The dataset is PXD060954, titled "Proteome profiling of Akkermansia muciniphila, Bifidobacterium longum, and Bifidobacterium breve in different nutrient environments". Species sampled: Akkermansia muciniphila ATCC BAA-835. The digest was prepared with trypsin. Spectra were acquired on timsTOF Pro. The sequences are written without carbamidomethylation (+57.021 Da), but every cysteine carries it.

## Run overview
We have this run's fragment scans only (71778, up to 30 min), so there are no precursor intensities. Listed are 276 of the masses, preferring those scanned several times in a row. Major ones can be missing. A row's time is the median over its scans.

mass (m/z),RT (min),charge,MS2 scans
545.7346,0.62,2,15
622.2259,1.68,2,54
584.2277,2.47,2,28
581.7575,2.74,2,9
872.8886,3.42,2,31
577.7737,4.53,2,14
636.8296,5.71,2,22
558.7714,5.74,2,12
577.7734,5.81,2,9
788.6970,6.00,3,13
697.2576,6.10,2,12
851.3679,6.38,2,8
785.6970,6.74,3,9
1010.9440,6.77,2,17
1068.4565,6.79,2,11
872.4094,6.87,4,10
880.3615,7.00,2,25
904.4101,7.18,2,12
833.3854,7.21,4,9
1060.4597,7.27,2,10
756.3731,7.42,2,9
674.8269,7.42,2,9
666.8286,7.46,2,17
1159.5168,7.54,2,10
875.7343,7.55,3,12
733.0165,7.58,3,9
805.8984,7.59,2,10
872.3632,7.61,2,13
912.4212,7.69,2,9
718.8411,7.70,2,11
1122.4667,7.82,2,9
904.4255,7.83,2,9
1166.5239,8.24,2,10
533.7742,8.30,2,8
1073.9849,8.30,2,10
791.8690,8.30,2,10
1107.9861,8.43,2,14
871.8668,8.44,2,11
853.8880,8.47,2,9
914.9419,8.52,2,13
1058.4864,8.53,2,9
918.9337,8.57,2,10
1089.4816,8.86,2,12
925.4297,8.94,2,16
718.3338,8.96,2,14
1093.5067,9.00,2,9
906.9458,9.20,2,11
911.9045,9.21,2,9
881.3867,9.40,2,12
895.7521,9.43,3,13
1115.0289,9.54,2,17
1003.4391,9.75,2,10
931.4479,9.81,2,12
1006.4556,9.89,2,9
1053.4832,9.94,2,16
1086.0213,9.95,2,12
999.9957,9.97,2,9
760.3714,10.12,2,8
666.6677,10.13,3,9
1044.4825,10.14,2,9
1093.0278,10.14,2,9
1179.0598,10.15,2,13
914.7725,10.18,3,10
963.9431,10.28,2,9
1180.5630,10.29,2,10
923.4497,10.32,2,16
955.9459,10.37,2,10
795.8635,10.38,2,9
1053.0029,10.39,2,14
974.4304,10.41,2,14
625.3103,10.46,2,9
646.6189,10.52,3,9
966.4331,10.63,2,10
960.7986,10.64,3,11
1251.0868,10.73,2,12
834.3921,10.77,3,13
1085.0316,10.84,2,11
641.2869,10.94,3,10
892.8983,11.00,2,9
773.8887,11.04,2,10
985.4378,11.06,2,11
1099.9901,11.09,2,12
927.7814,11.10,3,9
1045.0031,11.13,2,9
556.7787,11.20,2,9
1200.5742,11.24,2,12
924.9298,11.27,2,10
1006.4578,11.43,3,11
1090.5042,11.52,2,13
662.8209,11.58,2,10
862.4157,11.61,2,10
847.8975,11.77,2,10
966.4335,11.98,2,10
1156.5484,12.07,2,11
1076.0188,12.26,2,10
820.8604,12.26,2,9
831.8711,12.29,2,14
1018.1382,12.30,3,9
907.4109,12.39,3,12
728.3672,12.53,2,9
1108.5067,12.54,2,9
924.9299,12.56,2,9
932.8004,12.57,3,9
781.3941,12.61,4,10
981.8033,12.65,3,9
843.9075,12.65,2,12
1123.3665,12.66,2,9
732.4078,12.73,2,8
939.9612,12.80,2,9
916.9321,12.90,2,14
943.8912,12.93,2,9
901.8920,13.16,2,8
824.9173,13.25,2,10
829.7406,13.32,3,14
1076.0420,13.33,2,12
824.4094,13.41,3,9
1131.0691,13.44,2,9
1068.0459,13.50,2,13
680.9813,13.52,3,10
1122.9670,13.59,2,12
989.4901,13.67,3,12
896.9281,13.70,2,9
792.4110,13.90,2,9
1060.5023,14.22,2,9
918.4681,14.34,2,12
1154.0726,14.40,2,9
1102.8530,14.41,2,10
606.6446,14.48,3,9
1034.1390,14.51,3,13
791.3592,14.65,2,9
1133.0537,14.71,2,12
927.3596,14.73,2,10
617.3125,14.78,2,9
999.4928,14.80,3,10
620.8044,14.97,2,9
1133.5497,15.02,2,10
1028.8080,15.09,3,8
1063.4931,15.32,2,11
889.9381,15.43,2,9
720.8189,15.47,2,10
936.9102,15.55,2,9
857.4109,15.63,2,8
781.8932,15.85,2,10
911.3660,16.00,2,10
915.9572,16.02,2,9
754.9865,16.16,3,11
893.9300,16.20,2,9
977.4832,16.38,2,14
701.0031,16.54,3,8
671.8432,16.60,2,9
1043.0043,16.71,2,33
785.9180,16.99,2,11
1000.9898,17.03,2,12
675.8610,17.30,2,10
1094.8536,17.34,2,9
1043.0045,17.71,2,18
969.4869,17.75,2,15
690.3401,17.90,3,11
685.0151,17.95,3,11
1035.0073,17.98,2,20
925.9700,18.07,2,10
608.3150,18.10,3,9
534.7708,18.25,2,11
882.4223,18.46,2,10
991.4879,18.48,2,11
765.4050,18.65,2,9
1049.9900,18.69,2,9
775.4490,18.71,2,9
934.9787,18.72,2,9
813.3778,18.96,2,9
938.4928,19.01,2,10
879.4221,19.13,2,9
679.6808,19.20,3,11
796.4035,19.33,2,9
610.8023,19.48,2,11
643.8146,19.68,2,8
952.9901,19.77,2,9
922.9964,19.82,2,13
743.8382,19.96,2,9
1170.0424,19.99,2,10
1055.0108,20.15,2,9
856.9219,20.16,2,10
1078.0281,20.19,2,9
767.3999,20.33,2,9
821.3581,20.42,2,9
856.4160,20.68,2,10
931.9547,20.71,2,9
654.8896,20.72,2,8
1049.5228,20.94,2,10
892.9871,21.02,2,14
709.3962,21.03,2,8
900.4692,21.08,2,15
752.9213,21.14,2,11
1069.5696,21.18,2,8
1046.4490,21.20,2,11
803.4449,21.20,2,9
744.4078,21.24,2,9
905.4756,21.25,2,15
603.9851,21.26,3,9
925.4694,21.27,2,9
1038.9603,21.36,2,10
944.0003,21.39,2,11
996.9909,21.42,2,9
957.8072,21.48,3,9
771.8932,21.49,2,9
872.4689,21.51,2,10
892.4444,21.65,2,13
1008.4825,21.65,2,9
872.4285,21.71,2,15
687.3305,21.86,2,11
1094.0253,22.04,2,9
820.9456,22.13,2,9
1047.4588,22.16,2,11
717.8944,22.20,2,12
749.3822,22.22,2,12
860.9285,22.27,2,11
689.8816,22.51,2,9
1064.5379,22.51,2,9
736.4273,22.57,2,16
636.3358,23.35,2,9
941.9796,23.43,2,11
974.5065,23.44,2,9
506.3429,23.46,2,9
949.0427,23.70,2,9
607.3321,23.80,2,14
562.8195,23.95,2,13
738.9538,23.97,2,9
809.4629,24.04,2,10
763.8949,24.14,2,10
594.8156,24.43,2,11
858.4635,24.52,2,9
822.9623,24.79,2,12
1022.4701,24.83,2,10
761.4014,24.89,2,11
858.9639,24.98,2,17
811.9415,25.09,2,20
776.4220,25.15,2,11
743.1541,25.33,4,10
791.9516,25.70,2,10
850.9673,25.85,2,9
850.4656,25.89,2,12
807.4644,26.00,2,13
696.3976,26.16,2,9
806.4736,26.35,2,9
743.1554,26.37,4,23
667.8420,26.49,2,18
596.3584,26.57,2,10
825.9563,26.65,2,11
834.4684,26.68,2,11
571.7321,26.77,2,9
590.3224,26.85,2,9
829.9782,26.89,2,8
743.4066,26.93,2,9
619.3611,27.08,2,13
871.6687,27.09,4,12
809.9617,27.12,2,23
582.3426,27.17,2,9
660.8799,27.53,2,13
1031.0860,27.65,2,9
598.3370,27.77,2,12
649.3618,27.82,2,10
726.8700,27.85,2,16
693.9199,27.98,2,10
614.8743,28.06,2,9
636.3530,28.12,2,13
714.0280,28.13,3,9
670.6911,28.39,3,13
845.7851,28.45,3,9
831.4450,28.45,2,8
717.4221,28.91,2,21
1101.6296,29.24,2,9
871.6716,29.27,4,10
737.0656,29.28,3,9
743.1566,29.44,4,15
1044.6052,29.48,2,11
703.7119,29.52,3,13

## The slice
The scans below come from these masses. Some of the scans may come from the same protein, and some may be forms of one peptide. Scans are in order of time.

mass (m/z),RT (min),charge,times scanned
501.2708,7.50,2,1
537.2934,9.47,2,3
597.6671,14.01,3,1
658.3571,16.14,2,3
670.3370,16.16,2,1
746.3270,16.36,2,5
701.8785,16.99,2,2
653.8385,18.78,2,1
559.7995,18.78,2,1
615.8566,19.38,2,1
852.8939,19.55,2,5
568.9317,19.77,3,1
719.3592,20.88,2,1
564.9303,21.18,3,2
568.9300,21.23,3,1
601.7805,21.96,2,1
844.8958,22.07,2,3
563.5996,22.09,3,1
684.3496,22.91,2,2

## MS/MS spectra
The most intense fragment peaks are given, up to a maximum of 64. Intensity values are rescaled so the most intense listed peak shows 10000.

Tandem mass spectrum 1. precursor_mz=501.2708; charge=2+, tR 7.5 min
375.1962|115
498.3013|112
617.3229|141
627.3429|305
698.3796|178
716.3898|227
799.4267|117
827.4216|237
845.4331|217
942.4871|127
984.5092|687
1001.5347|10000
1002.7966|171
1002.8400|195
Best match: REVIEAER (high, 90%)
Source protein: 30S ribosomal protein S1 (Amuc_0247, B2UME1)
Peak annotations:
y3: 375.20
y5: 617.32
y6: 716.39
y7: 845.43
b4: 498.30
b5: 627.34
b6: 698.38
b7: 827.42
a7: 799.43
precursor: 1001.53

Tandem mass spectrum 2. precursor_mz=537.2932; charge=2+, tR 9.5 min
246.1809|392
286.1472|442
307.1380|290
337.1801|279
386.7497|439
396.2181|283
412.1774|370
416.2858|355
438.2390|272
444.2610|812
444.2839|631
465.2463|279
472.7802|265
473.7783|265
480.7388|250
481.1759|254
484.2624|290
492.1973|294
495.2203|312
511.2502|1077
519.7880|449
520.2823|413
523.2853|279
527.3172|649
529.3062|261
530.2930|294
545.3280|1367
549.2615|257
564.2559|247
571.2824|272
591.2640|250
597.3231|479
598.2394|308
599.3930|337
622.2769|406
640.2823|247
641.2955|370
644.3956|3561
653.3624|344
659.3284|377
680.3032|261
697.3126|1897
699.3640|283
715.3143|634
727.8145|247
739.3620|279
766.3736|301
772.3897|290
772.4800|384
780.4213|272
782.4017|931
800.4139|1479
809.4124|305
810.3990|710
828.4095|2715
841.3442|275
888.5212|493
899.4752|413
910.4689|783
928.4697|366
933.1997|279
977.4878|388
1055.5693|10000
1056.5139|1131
Best match: EGDKVEGIVK (low, 50%); else EGDKVEGLVK (low, 50%)
Leucine and isoleucine cannot be told apart here.
Source protein: 30S ribosomal protein S1 (Amuc_0247, B2UME1)
Peak annotations (top candidate):
y2: 246.18
y4: 416.29
y5: 545.33
y6: 644.40
y7++: 386.75
y8++: 444.26
b8: 828.41
y5-H2O: 527.32
b4-H2O: 412.18
b5-H2O: 511.25
b7-H2O: 697.31
b8-H2O: 810.40
a8: 800.41

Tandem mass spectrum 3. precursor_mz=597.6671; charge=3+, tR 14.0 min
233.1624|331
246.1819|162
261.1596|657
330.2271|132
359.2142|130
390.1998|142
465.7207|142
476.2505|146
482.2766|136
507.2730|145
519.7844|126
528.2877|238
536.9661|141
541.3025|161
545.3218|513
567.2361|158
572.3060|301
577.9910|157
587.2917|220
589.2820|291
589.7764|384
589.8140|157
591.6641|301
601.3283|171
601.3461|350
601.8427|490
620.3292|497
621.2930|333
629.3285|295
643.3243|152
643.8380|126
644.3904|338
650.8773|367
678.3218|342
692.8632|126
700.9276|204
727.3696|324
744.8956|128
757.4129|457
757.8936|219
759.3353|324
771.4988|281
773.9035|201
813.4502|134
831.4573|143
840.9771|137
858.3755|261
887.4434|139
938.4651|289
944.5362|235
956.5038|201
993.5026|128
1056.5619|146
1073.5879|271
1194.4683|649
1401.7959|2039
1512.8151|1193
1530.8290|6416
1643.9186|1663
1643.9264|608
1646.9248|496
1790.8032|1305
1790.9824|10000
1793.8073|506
Best match: FLETVKEGDKVEGIVK (low, 50%); else FLETVKEGDKVEGLVK (low, 50%)
Leucine and isoleucine cannot be told apart here.
Source protein: 30S ribosomal protein S1 (Amuc_0247, B2UME1)
Peak annotations (top candidate):
y2: 246.18
y5: 545.32
y6: 644.39
y9: 944.54
y10: 1073.59
y11++: 601.35
y12++: 650.88
y13: 1401.80
y14: 1530.83
y15: 1643.92
b2: 261.16
b3: 390.20
y10-NH3: 1056.56
y10-H2O++: 528.29
y14-H2O: 1512.82
y14-NH3++: 757.41
y15-H2O++: 813.45
b5-H2O: 572.31
b8-NH3: 887.44
a2: 233.16
precursor-H2O+++: 591.66
precursor: 1790.98
y11++ iso1: 601.84

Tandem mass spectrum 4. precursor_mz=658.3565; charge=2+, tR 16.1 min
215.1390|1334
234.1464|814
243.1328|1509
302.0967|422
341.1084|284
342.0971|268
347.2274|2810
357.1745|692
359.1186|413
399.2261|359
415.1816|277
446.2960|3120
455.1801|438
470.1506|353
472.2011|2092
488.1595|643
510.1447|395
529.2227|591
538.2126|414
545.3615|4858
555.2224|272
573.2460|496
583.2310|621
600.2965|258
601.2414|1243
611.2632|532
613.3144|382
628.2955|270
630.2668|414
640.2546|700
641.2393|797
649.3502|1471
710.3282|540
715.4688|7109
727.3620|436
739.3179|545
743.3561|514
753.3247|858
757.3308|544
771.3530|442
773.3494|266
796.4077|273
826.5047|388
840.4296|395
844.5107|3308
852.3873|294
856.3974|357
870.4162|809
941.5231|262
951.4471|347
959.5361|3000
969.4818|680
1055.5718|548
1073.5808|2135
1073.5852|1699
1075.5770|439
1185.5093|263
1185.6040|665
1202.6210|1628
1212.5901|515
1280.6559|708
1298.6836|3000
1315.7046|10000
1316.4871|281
Best match: LENDEGIVVLSK (very high, 99%)
Source protein: 30S ribosomal protein S1 (Amuc_0247, B2UME1)
Peak annotations:
y2: 234.15
y3: 347.23
y4: 446.30
y5: 545.36
y7: 715.47
y8: 844.51
y9: 959.54
y10: 1073.59
y11: 1202.62
b2: 243.13
b3: 357.17
b4: 472.20
b5: 601.24
b7: 771.35
b8: 870.42
b9: 969.48
y8-H2O: 826.50
y9-H2O: 941.52
y10-H2O: 1055.57
y11-NH3: 1185.60
b4-NH3: 455.18
b5-H2O: 583.23
b6-H2O: 640.25
b6-NH3: 641.24
a2: 215.14
a5: 573.25
a7: 743.36
precursor-H2O++: 649.35
precursor: 1315.70
internal-DEG: 302.10
internal-END-H2O: 341.11
internal-END: 359.12
internal-DEGI: 415.18
internal-ENDE: 488.16

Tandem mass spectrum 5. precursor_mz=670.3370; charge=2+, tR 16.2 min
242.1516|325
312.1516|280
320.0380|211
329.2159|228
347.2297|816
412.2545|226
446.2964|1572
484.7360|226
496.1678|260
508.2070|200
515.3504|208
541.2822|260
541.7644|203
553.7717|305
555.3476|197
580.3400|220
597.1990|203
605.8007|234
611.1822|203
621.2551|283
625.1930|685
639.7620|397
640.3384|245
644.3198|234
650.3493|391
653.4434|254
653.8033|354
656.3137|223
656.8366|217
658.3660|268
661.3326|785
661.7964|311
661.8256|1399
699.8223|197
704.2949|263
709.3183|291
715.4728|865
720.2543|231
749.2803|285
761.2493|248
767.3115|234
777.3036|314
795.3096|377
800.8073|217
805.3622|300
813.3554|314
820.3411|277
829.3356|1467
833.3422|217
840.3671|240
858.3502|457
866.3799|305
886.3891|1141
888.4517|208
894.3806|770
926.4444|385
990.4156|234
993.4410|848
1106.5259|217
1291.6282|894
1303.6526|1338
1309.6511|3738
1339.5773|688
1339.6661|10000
Relative to scan 4, the neutral mass is about 23.96 Da heavier. The peaks in common include scan 4's y3, y4 and y7. Moved by the same mass: scan 4's b4 to 496.17, b5 to 625.19, b7 to 795.31, b8 to 894.38, b9 to 993.44.
Best match: LENDEGIVVLSK plus an aluminium ion in place of three protons (+23.958 Da), site not determined (high, 90%)
Source protein: 30S ribosomal protein S1 (Amuc_0247, B2UME1)
Peak annotations:
y3: 347.23
y4: 446.30
y7: 715.47
b4: 496.17
b5: 625.19
b7: 795.31
b8: 894.38
b9: 993.44
b10: 1106.53
y3-H2O: 329.22
b7-H2O: 777.30
a7: 767.31
a8: 866.38
precursor-H2O++: 661.33
precursor-NH3++: 661.83
precursor: 1339.67

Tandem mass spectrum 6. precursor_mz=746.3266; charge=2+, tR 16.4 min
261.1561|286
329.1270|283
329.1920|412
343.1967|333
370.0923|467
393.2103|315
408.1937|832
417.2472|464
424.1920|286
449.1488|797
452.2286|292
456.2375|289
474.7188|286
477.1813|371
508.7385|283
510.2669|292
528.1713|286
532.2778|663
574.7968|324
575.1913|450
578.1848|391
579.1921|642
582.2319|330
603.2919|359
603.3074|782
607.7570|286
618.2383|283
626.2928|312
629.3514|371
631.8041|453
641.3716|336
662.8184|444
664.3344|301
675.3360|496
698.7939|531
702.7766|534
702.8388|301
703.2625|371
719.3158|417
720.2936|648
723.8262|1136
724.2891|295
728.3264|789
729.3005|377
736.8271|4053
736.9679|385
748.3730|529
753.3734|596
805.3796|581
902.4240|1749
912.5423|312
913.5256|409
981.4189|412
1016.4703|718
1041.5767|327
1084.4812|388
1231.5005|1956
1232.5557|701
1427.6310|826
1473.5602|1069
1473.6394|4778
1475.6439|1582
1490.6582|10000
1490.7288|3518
Best match: QMTDNPW[Oxidation]ADIER (low, 40%)
Source protein: 30S ribosomal protein S1 (Amuc_0247, B2UME1), if the peptide is right
Peak annotations:
y3: 417.25
y4: 532.28
y5: 603.31
y6: 805.38
y7: 902.42
y8: 1016.47
y8++: 508.74
y10: 1232.56

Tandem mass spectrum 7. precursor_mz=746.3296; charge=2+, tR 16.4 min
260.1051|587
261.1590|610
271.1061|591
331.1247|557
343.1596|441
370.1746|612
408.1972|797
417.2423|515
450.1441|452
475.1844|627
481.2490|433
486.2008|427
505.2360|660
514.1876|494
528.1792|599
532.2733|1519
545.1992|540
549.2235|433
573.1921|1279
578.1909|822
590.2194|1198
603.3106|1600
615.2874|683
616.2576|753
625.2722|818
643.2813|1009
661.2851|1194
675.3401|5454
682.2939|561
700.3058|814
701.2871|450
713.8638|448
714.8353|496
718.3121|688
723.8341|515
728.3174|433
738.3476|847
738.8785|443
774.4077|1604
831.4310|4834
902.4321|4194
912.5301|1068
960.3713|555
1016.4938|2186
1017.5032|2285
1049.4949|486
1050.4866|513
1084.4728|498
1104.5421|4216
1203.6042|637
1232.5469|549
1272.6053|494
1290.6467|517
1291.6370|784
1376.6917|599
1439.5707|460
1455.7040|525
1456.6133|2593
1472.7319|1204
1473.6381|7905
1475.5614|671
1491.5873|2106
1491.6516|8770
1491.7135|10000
Best match: QMTDNPW[Oxidation]ADIER (moderate, 65%); else QMTDNP[Oxidation]WADIER (very low, 5%)
Same sequence; the site is what is uncertain.
Source protein: 30S ribosomal protein S1 (Amuc_0247, B2UME1), if the peptide is right
Peak annotations (top candidate):
y3: 417.24
y4: 532.27
y5: 603.31
y7: 902.43
y8: 1016.49
y10: 1232.55
y11++: 682.29
b2: 260.11
b5: 590.22
b8: 960.37
b5-NH3: 573.19
precursor: 1491.65
y8 iso1: 1017.50

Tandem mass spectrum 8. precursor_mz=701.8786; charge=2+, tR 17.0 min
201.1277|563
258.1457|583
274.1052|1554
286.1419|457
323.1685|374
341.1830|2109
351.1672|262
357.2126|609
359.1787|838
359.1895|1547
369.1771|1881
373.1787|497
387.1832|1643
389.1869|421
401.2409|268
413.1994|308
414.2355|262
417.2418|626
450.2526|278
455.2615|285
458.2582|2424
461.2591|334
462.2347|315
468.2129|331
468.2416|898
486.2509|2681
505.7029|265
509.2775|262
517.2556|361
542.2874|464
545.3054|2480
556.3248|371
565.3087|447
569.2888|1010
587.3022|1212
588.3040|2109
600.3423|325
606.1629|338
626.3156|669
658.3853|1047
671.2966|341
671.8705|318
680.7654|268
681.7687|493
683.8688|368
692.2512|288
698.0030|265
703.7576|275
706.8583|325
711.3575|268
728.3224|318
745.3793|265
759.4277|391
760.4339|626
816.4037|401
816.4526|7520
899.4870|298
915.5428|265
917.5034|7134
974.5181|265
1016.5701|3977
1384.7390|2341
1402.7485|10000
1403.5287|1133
Best match: EGSIVTGTIQEIR (very high, 99%)
Source protein: 30S ribosomal protein S1 (Amuc_0247, B2UME1)
Peak annotations:
y3: 417.24
y4: 545.31
y5: 658.39
y6: 759.43
y7: 816.45
y8: 917.50
y9: 1016.57
b3: 274.11
b4: 387.18
b5: 486.25
b6: 587.30
b8: 745.38
y8-H2O: 899.49
y8-H2O++: 450.25
y10-H2O++: 556.32
y11-NH3++: 600.34
b4-H2O: 369.18
b5-H2O: 468.24
b6-H2O: 569.29
b7-H2O: 626.32
a4: 359.19
a5: 458.26
precursor: 1402.75
internal-GSI: 258.15
internal-GSIV: 357.21
internal-SIVT: 401.24

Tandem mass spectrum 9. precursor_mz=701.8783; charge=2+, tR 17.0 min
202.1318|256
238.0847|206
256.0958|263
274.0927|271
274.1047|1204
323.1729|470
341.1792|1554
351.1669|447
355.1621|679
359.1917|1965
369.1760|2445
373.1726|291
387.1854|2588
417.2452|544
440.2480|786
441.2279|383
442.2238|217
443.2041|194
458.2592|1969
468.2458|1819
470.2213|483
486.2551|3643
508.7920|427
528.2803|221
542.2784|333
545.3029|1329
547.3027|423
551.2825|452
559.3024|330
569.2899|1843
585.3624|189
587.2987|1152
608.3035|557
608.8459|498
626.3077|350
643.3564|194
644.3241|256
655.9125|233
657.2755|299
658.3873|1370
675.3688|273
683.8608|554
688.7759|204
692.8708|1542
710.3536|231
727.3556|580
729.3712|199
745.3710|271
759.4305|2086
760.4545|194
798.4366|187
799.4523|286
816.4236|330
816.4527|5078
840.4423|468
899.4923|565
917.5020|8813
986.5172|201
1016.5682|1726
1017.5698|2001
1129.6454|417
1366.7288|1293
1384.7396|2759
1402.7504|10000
The same precursor as scan 8 and at about the same time. Recurring here: scan 8's b8, y3, y4, y5, y6, y7, y8 and y9.
Best match: EGSIVTGTIQEIR (very high, 99%)
Source protein: 30S ribosomal protein S1 (Amuc_0247, B2UME1)
Peak annotations:
y3: 417.25
y4: 545.30
y5: 658.39
y6: 759.43
y7: 816.45
y8: 917.50
y9: 1016.57
y9++: 508.79
y10: 1129.65
y11++: 608.85
b3: 274.10
b4: 387.19
b5: 486.26
b6: 587.30
b7: 644.32
b8: 745.37
b10: 986.52
y4-NH3: 528.28
y7-H2O: 798.44
y8-H2O: 899.49
b3-H2O: 256.10
b4-H2O: 369.18
b5-H2O: 468.25
b6-H2O: 569.29
b7-H2O: 626.31
b8-H2O: 727.36
b9-H2O: 840.44
a4: 359.19
a5: 458.26
precursor-H2O++: 692.87
precursor: 1402.75
y9 iso1: 1017.57

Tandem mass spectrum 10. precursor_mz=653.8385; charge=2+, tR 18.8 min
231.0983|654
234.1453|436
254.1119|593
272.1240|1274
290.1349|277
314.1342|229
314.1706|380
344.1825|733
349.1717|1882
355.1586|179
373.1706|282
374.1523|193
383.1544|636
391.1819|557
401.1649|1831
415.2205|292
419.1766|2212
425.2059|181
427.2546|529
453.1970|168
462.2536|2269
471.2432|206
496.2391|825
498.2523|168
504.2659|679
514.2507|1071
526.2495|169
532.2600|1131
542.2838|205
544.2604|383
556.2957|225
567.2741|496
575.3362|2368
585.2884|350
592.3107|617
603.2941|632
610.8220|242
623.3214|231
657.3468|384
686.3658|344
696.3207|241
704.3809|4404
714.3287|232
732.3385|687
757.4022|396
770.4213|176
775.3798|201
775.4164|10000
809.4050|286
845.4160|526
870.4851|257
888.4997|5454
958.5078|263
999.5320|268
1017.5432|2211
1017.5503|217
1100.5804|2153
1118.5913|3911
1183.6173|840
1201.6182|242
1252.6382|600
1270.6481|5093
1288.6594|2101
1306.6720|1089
Best match: STTELAELIDSK (very high, 99%)
Source protein: 30S ribosomal protein S1 (Amuc_0247, B2UME1)
Peak annotations:
y2: 234.15
y3: 349.17
y4: 462.25
y5: 575.34
y6: 704.38
y7: 775.42
y8: 888.50
y9: 1017.54
y10: 1118.59
b3: 290.13
b4: 419.18
b5: 532.26
b6: 603.29
b7: 732.34
b8: 845.42
b9: 958.51
y6-H2O: 686.37
y6-NH3++: 344.18
y7-H2O: 757.40
y8-H2O: 870.49
y9-H2O: 999.53
y10-H2O: 1100.58
y11-H2O: 1201.62
b3-H2O: 272.12
b4-H2O: 401.16
b5-H2O: 514.25
b6-H2O: 585.29
b7-H2O: 714.33
a4: 391.18
a5: 504.27
precursor: 1306.67
internal-TE: 231.10
internal-ELA: 314.17
internal-TELA: 415.22
internal-LAEL: 427.25
internal-ELID: 471.24

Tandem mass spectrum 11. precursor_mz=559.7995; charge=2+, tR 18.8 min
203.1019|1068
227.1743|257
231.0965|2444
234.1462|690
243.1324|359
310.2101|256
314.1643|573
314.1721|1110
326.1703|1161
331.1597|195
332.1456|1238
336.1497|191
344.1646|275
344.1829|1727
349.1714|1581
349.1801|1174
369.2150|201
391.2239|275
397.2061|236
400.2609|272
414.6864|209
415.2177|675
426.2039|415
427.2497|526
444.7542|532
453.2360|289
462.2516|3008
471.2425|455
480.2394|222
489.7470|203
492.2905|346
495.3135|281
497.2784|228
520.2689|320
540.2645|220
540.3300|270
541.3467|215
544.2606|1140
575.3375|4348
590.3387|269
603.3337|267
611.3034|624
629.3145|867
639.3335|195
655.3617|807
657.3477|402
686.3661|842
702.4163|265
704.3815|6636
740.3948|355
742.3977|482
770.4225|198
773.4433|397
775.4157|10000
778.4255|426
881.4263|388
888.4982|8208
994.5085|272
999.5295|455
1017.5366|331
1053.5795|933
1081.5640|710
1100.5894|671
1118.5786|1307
Compared with scan 10, the neutral mass is about 188.08 Da lighter. Shared peaks include that scan's y2, y3, y4, y5, y6, y7, y8 and y9. Shifted by that mass: scan 10's b4 to 231.10 (b2 here), b5 to 344.18 (b3 here), b6 to 415.22 (b4 here), b7 to 544.26 (b5 here), b8 to 657.35 (b6 here).
Best match: TELAELIDSK (very high, 99%)
Source protein: 30S ribosomal protein S1 (Amuc_0247, B2UME1)
Peak annotations:
y2: 234.15
y3: 349.17
y4: 462.25
y5: 575.34
y6: 704.38
y7: 775.42
y8: 888.50
y8++: 444.75
y9: 1017.54
b2: 231.10
b3: 344.18
b4: 415.22
b5: 544.26
b6: 657.35
b7: 770.42
y3-H2O: 331.16
y3-NH3: 332.15
y6-H2O: 686.37
y9-H2O: 999.53
b3-H2O: 326.17
b4-H2O: 397.21
b6-H2O: 639.33
a2: 203.10
internal-LI: 227.17
internal-EL: 243.13
internal-ELA: 314.17
internal-ELID: 471.24

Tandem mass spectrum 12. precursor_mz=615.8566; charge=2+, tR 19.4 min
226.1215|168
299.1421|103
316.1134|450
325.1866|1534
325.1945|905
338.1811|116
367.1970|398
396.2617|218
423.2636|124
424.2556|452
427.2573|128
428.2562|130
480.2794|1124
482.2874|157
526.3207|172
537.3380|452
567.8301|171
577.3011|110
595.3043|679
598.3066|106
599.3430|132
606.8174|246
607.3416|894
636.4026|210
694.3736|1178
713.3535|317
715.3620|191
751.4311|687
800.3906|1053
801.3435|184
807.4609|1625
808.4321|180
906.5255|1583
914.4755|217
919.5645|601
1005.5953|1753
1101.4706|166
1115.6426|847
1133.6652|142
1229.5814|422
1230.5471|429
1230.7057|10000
Best match: PQVVLVDIGYK (very high, 99%)
Source protein: 30S ribosomal protein S1 (Amuc_0247, B2UME1)
Peak annotations:
y3: 367.20
y4: 480.28
y5: 595.30
y6: 694.37
y7: 807.46
y8: 906.53
y9: 1005.60
y10: 1133.67
b2: 226.12
b3: 325.19
b4: 424.26
b5: 537.34
b6: 636.40
b7: 751.43
y5-H2O: 577.30
y10-H2O: 1115.64
a4: 396.26
precursor-NH3++: 607.34
precursor: 1230.71
internal-VLVD: 427.26

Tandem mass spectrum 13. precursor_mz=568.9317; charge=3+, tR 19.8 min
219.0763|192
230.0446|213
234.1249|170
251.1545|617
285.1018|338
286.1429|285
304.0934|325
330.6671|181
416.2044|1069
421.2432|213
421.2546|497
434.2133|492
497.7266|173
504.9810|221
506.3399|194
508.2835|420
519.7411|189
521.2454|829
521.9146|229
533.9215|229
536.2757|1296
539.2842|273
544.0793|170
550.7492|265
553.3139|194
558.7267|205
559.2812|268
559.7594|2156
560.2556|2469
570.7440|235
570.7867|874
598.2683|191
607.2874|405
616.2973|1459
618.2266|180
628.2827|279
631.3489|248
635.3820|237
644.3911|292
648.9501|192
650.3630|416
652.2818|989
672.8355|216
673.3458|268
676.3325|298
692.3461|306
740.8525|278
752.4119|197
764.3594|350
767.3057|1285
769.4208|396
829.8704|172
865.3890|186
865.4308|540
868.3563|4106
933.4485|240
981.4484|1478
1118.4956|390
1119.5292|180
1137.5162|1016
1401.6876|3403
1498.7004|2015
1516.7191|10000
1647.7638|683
Best match: GMDGLLHITDMSW[Oxidation]GR (high, 85%); else GMDGLLHITDM[Oxidation]SWGR (very low, 15%)
Same sequence; the site is what is uncertain.
Source protein: 30S ribosomal protein S1 (Amuc_0247, B2UME1)
Peak annotations (top candidate):
y3: 434.21
y4: 521.25
y5: 652.28
y6: 767.31
y7: 868.36
y8: 981.45
y9: 1118.50
y9++: 559.76
y10++: 616.30
y11++: 672.84
y12: 1401.69
y13: 1516.72
y14: 1647.76
b3: 304.09
y3-H2O: 416.20
y9-H2O++: 550.75
y10-H2O++: 607.29
y12-H2O++: 692.35
y13-H2O: 1498.70
internal-GLLH: 421.25
y9++ iso1: 560.26

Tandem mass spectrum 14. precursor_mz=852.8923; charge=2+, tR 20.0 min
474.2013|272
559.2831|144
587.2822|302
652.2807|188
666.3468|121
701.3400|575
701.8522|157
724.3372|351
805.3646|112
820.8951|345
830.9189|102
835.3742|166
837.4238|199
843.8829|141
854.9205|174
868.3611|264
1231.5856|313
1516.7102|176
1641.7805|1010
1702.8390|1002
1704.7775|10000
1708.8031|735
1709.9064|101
The same neutral mass as scan 13, in a different charge state and at about the same time. A modification may sit on another residue here, which would move the fragments between the two sites. The peaks in common include that scan's y5, y7 and y13.
Best match: GMDGLLHITDM[Oxidation]SWGR (very high, 99%)
Source protein: 30S ribosomal protein S1 (Amuc_0247, B2UME1)
Peak annotations:
y5: 652.28
y7: 868.36
y10: 1231.59
y12++: 701.34
y13: 1516.71
b5: 474.20
b6: 587.28
b7: 724.34
b8: 837.42
a6: 559.28
precursor-CH4SO++: 820.90
precursor-H2O++: 843.88
precursor: 1704.78

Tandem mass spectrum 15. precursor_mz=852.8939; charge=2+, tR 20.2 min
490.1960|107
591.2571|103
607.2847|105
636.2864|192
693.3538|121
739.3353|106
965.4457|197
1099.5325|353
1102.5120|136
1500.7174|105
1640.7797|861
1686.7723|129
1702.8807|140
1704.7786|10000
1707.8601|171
Best match: GM[Oxidation]DGLLHITDMSWGR (high, 90%)
Source protein: 30S ribosomal protein S1 (Amuc_0247, B2UME1)
Peak annotations:
y5: 636.29
y8: 965.45
y9: 1102.51
y12++: 693.35
y13: 1500.72
b5: 490.20
precursor: 1704.78

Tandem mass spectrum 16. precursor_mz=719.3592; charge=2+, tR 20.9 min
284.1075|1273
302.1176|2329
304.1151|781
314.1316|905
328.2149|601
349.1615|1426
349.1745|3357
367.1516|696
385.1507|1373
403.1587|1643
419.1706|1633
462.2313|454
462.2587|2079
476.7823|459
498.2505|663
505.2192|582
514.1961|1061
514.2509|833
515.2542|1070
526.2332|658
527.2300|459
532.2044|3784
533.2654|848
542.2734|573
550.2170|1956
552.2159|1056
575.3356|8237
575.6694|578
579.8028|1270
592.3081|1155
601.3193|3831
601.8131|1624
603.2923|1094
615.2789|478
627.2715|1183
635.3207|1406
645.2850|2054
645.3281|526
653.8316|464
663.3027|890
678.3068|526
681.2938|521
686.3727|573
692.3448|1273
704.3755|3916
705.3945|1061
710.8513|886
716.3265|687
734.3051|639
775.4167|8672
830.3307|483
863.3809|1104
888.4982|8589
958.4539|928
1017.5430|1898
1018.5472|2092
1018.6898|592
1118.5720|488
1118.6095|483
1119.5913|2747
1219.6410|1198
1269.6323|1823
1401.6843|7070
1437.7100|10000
Relative to scan 10, this peptide measures about 131.04 Da heavier. The peaks in common include that scan's y3, y4, y5, y6, y7, y8, y9 and y10. Shifted by that mass: that scan's b4 to 550.22 (b5 here), b5 to 663.30 (b6 here), b7 to 863.38 (b8 here).
Best match: MSTTELAELIDSK (very high, 99%)
Source protein: 30S ribosomal protein S1 (Amuc_0247, B2UME1)
Peak annotations:
y3: 349.17
y4: 462.26
y5: 575.34
y6: 704.38
y7: 775.42
y8: 888.50
y9: 1017.54
y10: 1118.61
y11: 1219.64
y12++: 653.83
b5: 550.22
b6: 663.30
b8: 863.38
y6-H2O: 686.37
y11-H2O++: 601.32
y11-NH3++: 601.81
y12-NH3++: 645.33
b3-H2O: 302.12
b4-H2O: 403.16
b5-H2O: 532.20
b6-H2O: 645.29
b7-H2O: 716.33
b9-H2O: 958.45
precursor-NH3++: 710.85
precursor: 1437.71
y9 iso1: 1018.55

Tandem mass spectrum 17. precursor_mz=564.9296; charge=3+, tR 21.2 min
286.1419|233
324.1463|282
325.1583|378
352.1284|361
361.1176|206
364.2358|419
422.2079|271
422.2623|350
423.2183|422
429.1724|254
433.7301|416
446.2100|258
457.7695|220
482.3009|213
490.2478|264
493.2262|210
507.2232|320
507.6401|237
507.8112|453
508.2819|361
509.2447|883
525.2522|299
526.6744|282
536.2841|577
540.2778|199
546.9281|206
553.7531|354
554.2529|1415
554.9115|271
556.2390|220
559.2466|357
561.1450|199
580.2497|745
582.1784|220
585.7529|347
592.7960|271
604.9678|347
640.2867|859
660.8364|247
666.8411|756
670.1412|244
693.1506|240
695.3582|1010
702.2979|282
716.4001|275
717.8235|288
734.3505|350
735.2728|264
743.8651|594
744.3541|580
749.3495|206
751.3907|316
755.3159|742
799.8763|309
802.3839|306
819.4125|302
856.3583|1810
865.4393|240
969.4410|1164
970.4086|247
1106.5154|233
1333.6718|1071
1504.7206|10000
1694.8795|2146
Compared with scan 14, this peptide measures about 12.00 Da lighter. Shifted by that mass: scan 14's y5 to 640.29, y7 to 856.36, y13 to 1504.72.
Best match: GMDGLLHITDMSW[Trp->Kynurenin]GR (high, 85%)
Source protein: 30S ribosomal protein S1 (Amuc_0247, B2UME1)
Peak annotations:
y3: 422.21
y4: 509.24
y5: 640.29
y6: 755.32
y7: 856.36
y8: 969.44
y9: 1106.52
y9++: 553.75
y11++: 666.84
y12++: 695.36
y13: 1504.72
b4: 361.12
y13-H2O++: 743.87
y13-NH3++: 744.35
b8-H2O: 819.41
precursor-NH3+++: 559.25
internal-DGL: 286.14
internal-LLH: 364.24

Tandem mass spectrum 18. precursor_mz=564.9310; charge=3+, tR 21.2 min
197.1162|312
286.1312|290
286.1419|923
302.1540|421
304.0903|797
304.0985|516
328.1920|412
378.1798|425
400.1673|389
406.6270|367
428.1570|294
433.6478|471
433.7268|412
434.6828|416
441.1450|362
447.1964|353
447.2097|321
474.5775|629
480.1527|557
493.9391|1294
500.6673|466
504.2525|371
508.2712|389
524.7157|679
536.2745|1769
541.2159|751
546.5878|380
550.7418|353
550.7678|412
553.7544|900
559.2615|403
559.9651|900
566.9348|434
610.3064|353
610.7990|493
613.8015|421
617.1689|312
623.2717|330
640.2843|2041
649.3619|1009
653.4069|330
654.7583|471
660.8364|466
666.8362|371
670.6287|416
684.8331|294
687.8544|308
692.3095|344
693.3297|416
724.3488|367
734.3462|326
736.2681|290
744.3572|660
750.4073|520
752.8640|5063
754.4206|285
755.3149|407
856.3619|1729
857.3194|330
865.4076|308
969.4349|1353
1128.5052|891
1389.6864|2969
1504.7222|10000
Same precursor as scan 17 and at about the same time. Recurring here: that scan's y5, y6, y7, y8, y9++, y11++ and y13.
Best match: GMDGLLHITDMSW[Trp->Kynurenin]GR (moderate, 80%)
Source protein: 30S ribosomal protein S1 (Amuc_0247, B2UME1), if the peptide is right
Peak annotations:
y5: 640.28
y6: 755.31
y7: 856.36
y8: 969.43
y9++: 553.75
y10++: 610.31
y11++: 666.84
y12: 1389.69
y13: 1504.72
y13++: 752.86
b3: 304.10
b7: 724.35
y5-NH3: 623.27
y13-NH3++: 744.36
precursor-NH3+++: 559.26
internal-DGL: 286.14

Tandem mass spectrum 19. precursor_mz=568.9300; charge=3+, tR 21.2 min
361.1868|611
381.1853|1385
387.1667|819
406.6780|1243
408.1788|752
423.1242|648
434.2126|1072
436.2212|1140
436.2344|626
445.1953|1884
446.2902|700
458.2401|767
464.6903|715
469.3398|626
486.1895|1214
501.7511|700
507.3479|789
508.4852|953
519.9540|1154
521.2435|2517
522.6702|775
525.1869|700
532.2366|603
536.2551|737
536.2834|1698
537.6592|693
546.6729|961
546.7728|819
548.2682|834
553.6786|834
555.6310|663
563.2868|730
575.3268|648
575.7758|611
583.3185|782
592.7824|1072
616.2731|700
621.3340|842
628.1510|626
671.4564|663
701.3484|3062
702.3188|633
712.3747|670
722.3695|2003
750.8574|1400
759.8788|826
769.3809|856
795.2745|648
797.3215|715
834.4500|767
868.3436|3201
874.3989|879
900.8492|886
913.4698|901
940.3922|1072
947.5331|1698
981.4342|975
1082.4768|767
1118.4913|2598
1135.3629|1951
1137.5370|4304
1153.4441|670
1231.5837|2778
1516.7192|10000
The same neutral mass as scan 14, in a different charge state. A modification may sit on another residue here, which would move the fragments between the two sites. Recurring here: that scan's y10, y12++ and y13.
Best match: GMDGLLHITDMSW[Oxidation]GR (moderate, 70%)
Source protein: 30S ribosomal protein S1 (Amuc_0247, B2UME1), if the peptide is right
Peak annotations:
y3: 434.21
y4: 521.24
y8: 981.43
y9: 1118.49
y10: 1231.58
y12++: 701.35
y13: 1516.72
b11++: 592.78

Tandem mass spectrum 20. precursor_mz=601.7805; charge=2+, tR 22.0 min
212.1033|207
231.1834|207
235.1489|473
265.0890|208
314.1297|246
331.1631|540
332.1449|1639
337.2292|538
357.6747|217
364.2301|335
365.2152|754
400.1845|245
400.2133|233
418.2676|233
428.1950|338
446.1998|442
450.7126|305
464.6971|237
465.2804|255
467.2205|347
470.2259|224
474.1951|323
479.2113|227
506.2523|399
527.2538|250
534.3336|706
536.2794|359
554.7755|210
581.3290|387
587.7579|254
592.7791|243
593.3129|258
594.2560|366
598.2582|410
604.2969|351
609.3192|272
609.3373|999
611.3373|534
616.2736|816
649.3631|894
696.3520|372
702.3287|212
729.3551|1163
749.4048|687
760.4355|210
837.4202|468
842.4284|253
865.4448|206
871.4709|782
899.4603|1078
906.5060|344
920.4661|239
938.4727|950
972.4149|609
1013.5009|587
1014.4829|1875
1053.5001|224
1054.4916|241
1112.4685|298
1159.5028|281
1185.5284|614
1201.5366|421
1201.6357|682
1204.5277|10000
Relative to scan 17, the neutral mass is about 490.22 Da lighter. Moved by the same mass: scan 17's y6 to 265.09 (y2 here), y8 to 479.21 (y4 here), y13 to 1014.48 (y9 here).
Best match: GMDGLLHITDM (very high, 99%)
Source protein: 30S ribosomal protein S1 (Amuc_0247, B2UME1)
Peak annotations:
y2: 265.09
y4: 479.21
y5: 616.27
y6: 729.36
y7: 842.43
y8: 899.46
y9: 1014.48
b5: 474.20
b8: 837.42
b9: 938.47
b10: 1053.50
b10++: 527.25
y5-H2O: 598.26
b9-H2O: 920.47
precursor-H2O++: 592.78
internal-LLH: 364.23
internal-LHIT: 465.28
internal-HITD: 467.22

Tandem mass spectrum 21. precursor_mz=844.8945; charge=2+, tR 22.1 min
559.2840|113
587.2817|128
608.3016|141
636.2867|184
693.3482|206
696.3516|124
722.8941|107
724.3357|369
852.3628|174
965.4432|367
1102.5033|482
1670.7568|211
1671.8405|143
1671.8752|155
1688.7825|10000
Compared with scan 17, this peptide measures about 3.99 Da lighter. Moved by the same mass, divided by the ion's charge: scan 17's y5 to 636.29, y7 to 852.36, y8 to 965.44, y9 to 1102.50, y12++ to 693.35.
Best match: GMDGLLHITDMSWGR (high, 90%)
Source protein: 30S ribosomal protein S1 (Amuc_0247, B2UME1)
Peak annotations:
y5: 636.29
y7: 852.36
y8: 965.44
y9: 1102.50
y10++: 608.30
y12++: 693.35
b6: 587.28
b7: 724.34
a6: 559.28
precursor: 1688.78

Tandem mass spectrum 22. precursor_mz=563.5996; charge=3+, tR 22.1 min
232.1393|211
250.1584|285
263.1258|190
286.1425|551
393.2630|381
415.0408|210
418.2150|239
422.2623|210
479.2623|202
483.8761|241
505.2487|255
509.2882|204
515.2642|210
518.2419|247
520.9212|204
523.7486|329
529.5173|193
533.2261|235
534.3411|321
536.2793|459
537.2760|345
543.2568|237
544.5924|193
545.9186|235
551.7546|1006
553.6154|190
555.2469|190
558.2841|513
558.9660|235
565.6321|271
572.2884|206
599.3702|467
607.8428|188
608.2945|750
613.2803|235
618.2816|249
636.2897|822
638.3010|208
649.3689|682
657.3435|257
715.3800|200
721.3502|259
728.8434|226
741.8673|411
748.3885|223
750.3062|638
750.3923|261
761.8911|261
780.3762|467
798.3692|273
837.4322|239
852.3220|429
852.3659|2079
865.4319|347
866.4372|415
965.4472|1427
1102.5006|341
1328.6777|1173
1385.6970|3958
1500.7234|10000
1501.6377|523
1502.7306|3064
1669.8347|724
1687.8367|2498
The same neutral mass as scan 21, in a different charge state and at about the same time. The peaks in common include that scan's y5, y7, y8, y9 and y10++.
Best match: GMDGLLHITDMSWGR (very high, 99%)
Source protein: 30S ribosomal protein S1 (Amuc_0247, B2UME1)
Peak annotations:
y2: 232.14
y3: 418.22
y4: 505.25
y5: 636.29
y7: 852.37
y8: 965.45
y9: 1102.50
y9++: 551.75
y10++: 608.29
y11: 1328.68
y12: 1385.70
y13: 1500.72
y14+++: 544.59
b8: 837.43
y5-H2O: 618.28
y13-H2O++: 741.87
b10-H2O++: 518.24

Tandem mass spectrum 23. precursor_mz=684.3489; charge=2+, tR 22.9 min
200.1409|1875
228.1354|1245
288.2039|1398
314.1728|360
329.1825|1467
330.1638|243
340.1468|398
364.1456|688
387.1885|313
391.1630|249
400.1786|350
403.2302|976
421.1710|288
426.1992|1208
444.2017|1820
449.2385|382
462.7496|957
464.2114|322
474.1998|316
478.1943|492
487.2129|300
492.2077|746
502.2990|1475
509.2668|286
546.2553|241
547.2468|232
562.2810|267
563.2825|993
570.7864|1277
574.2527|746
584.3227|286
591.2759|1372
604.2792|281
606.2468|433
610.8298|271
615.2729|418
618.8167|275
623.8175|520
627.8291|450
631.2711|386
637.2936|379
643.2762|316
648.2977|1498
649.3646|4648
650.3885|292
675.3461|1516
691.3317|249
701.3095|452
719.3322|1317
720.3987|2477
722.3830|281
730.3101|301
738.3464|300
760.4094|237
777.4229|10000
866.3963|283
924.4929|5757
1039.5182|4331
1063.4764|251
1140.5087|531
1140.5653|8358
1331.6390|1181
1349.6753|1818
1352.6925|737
Best match: NITDFGAFVDLR (very high, 99%)
Source protein: 30S ribosomal protein S1 (Amuc_0247, B2UME1)
Peak annotations:
y2: 288.20
y3: 403.23
y4: 502.30
y5: 649.36
y6: 720.40
y7: 777.42
y8: 924.49
y8++: 462.75
y9: 1039.52
y10: 1140.57
y10++: 570.79
b2: 228.14
b3: 329.18
b4: 444.20
b5: 591.28
b6: 648.30
b7: 719.33
b8: 866.40
y10-NH3++: 562.28
y11-NH3++: 618.82
b4-H2O: 426.20
b5-NH3: 574.25
b6-NH3: 631.27
b10-NH3: 1063.48
a2: 200.14
a5: 563.28
precursor-H2O++: 675.35
internal-ITD: 330.16
internal-DFGA: 391.16
internal-TDFG: 421.17

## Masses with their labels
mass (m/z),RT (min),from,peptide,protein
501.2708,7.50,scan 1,REVIEAER,30S ribosomal protein S1 (B2UME1)
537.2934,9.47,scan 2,EGDKVEGIVK (I or L uncertain),30S ribosomal protein S1 (B2UME1)
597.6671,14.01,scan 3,FLETVKEGDKVEGIVK (I or L uncertain),30S ribosomal protein S1 (B2UME1)
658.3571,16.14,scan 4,LENDEGIVVLSK,30S ribosomal protein S1 (B2UME1)
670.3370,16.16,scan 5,"LENDEGIVVLSK plus an aluminium ion in place of three protons (+23.958 Da), site not determined",30S ribosomal protein S1 (B2UME1)
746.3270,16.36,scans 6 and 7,QMTDNPW[Oxidation]ADIER (uncertain),"30S ribosomal protein S1 (B2UME1), if the peptide is right"
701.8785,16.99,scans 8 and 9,EGSIVTGTIQEIR,30S ribosomal protein S1 (B2UME1)
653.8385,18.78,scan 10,STTELAELIDSK,30S ribosomal protein S1 (B2UME1)
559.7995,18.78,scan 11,TELAELIDSK,30S ribosomal protein S1 (B2UME1)
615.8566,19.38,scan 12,PQVVLVDIGYK,30S ribosomal protein S1 (B2UME1)
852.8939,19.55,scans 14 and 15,GMDGLLHITDM[Oxidation]SWGR,30S ribosomal protein S1 (B2UME1)
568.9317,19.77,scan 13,GMDGLLHITDMSW[Oxidation]GR (site uncertain),30S ribosomal protein S1 (B2UME1)
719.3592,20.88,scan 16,MSTTELAELIDSK,30S ribosomal protein S1 (B2UME1)
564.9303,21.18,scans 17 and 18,GMDGLLHITDMSW[Trp->Kynurenin]GR,30S ribosomal protein S1 (B2UME1)
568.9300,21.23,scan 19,GMDGLLHITDMSW[Oxidation]GR (uncertain),"30S ribosomal protein S1 (B2UME1), if the peptide is right"
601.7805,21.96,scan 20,GMDGLLHITDM,30S ribosomal protein S1 (B2UME1)
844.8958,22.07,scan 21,GMDGLLHITDMSWGR,30S ribosomal protein S1 (B2UME1)
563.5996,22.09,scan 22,GMDGLLHITDMSWGR,30S ribosomal protein S1 (B2UME1)
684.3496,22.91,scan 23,NITDFGAFVDLR,30S ribosomal protein S1 (B2UME1)

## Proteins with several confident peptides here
- Scans 1, 2, 3, 4, 5, 8, 9, 10, 11, 12, 13, 14, 15, 16, 17, 20, 21, 22 and 23: 12 peptides of 30S ribosomal protein S1 (Amuc_0247, B2UME1). These scans cover residues 1-13, 19-42, 70-81, 165-172 and 179-221 of its 562 residues. Scans 6, 7, 18 and 19 may belong here too.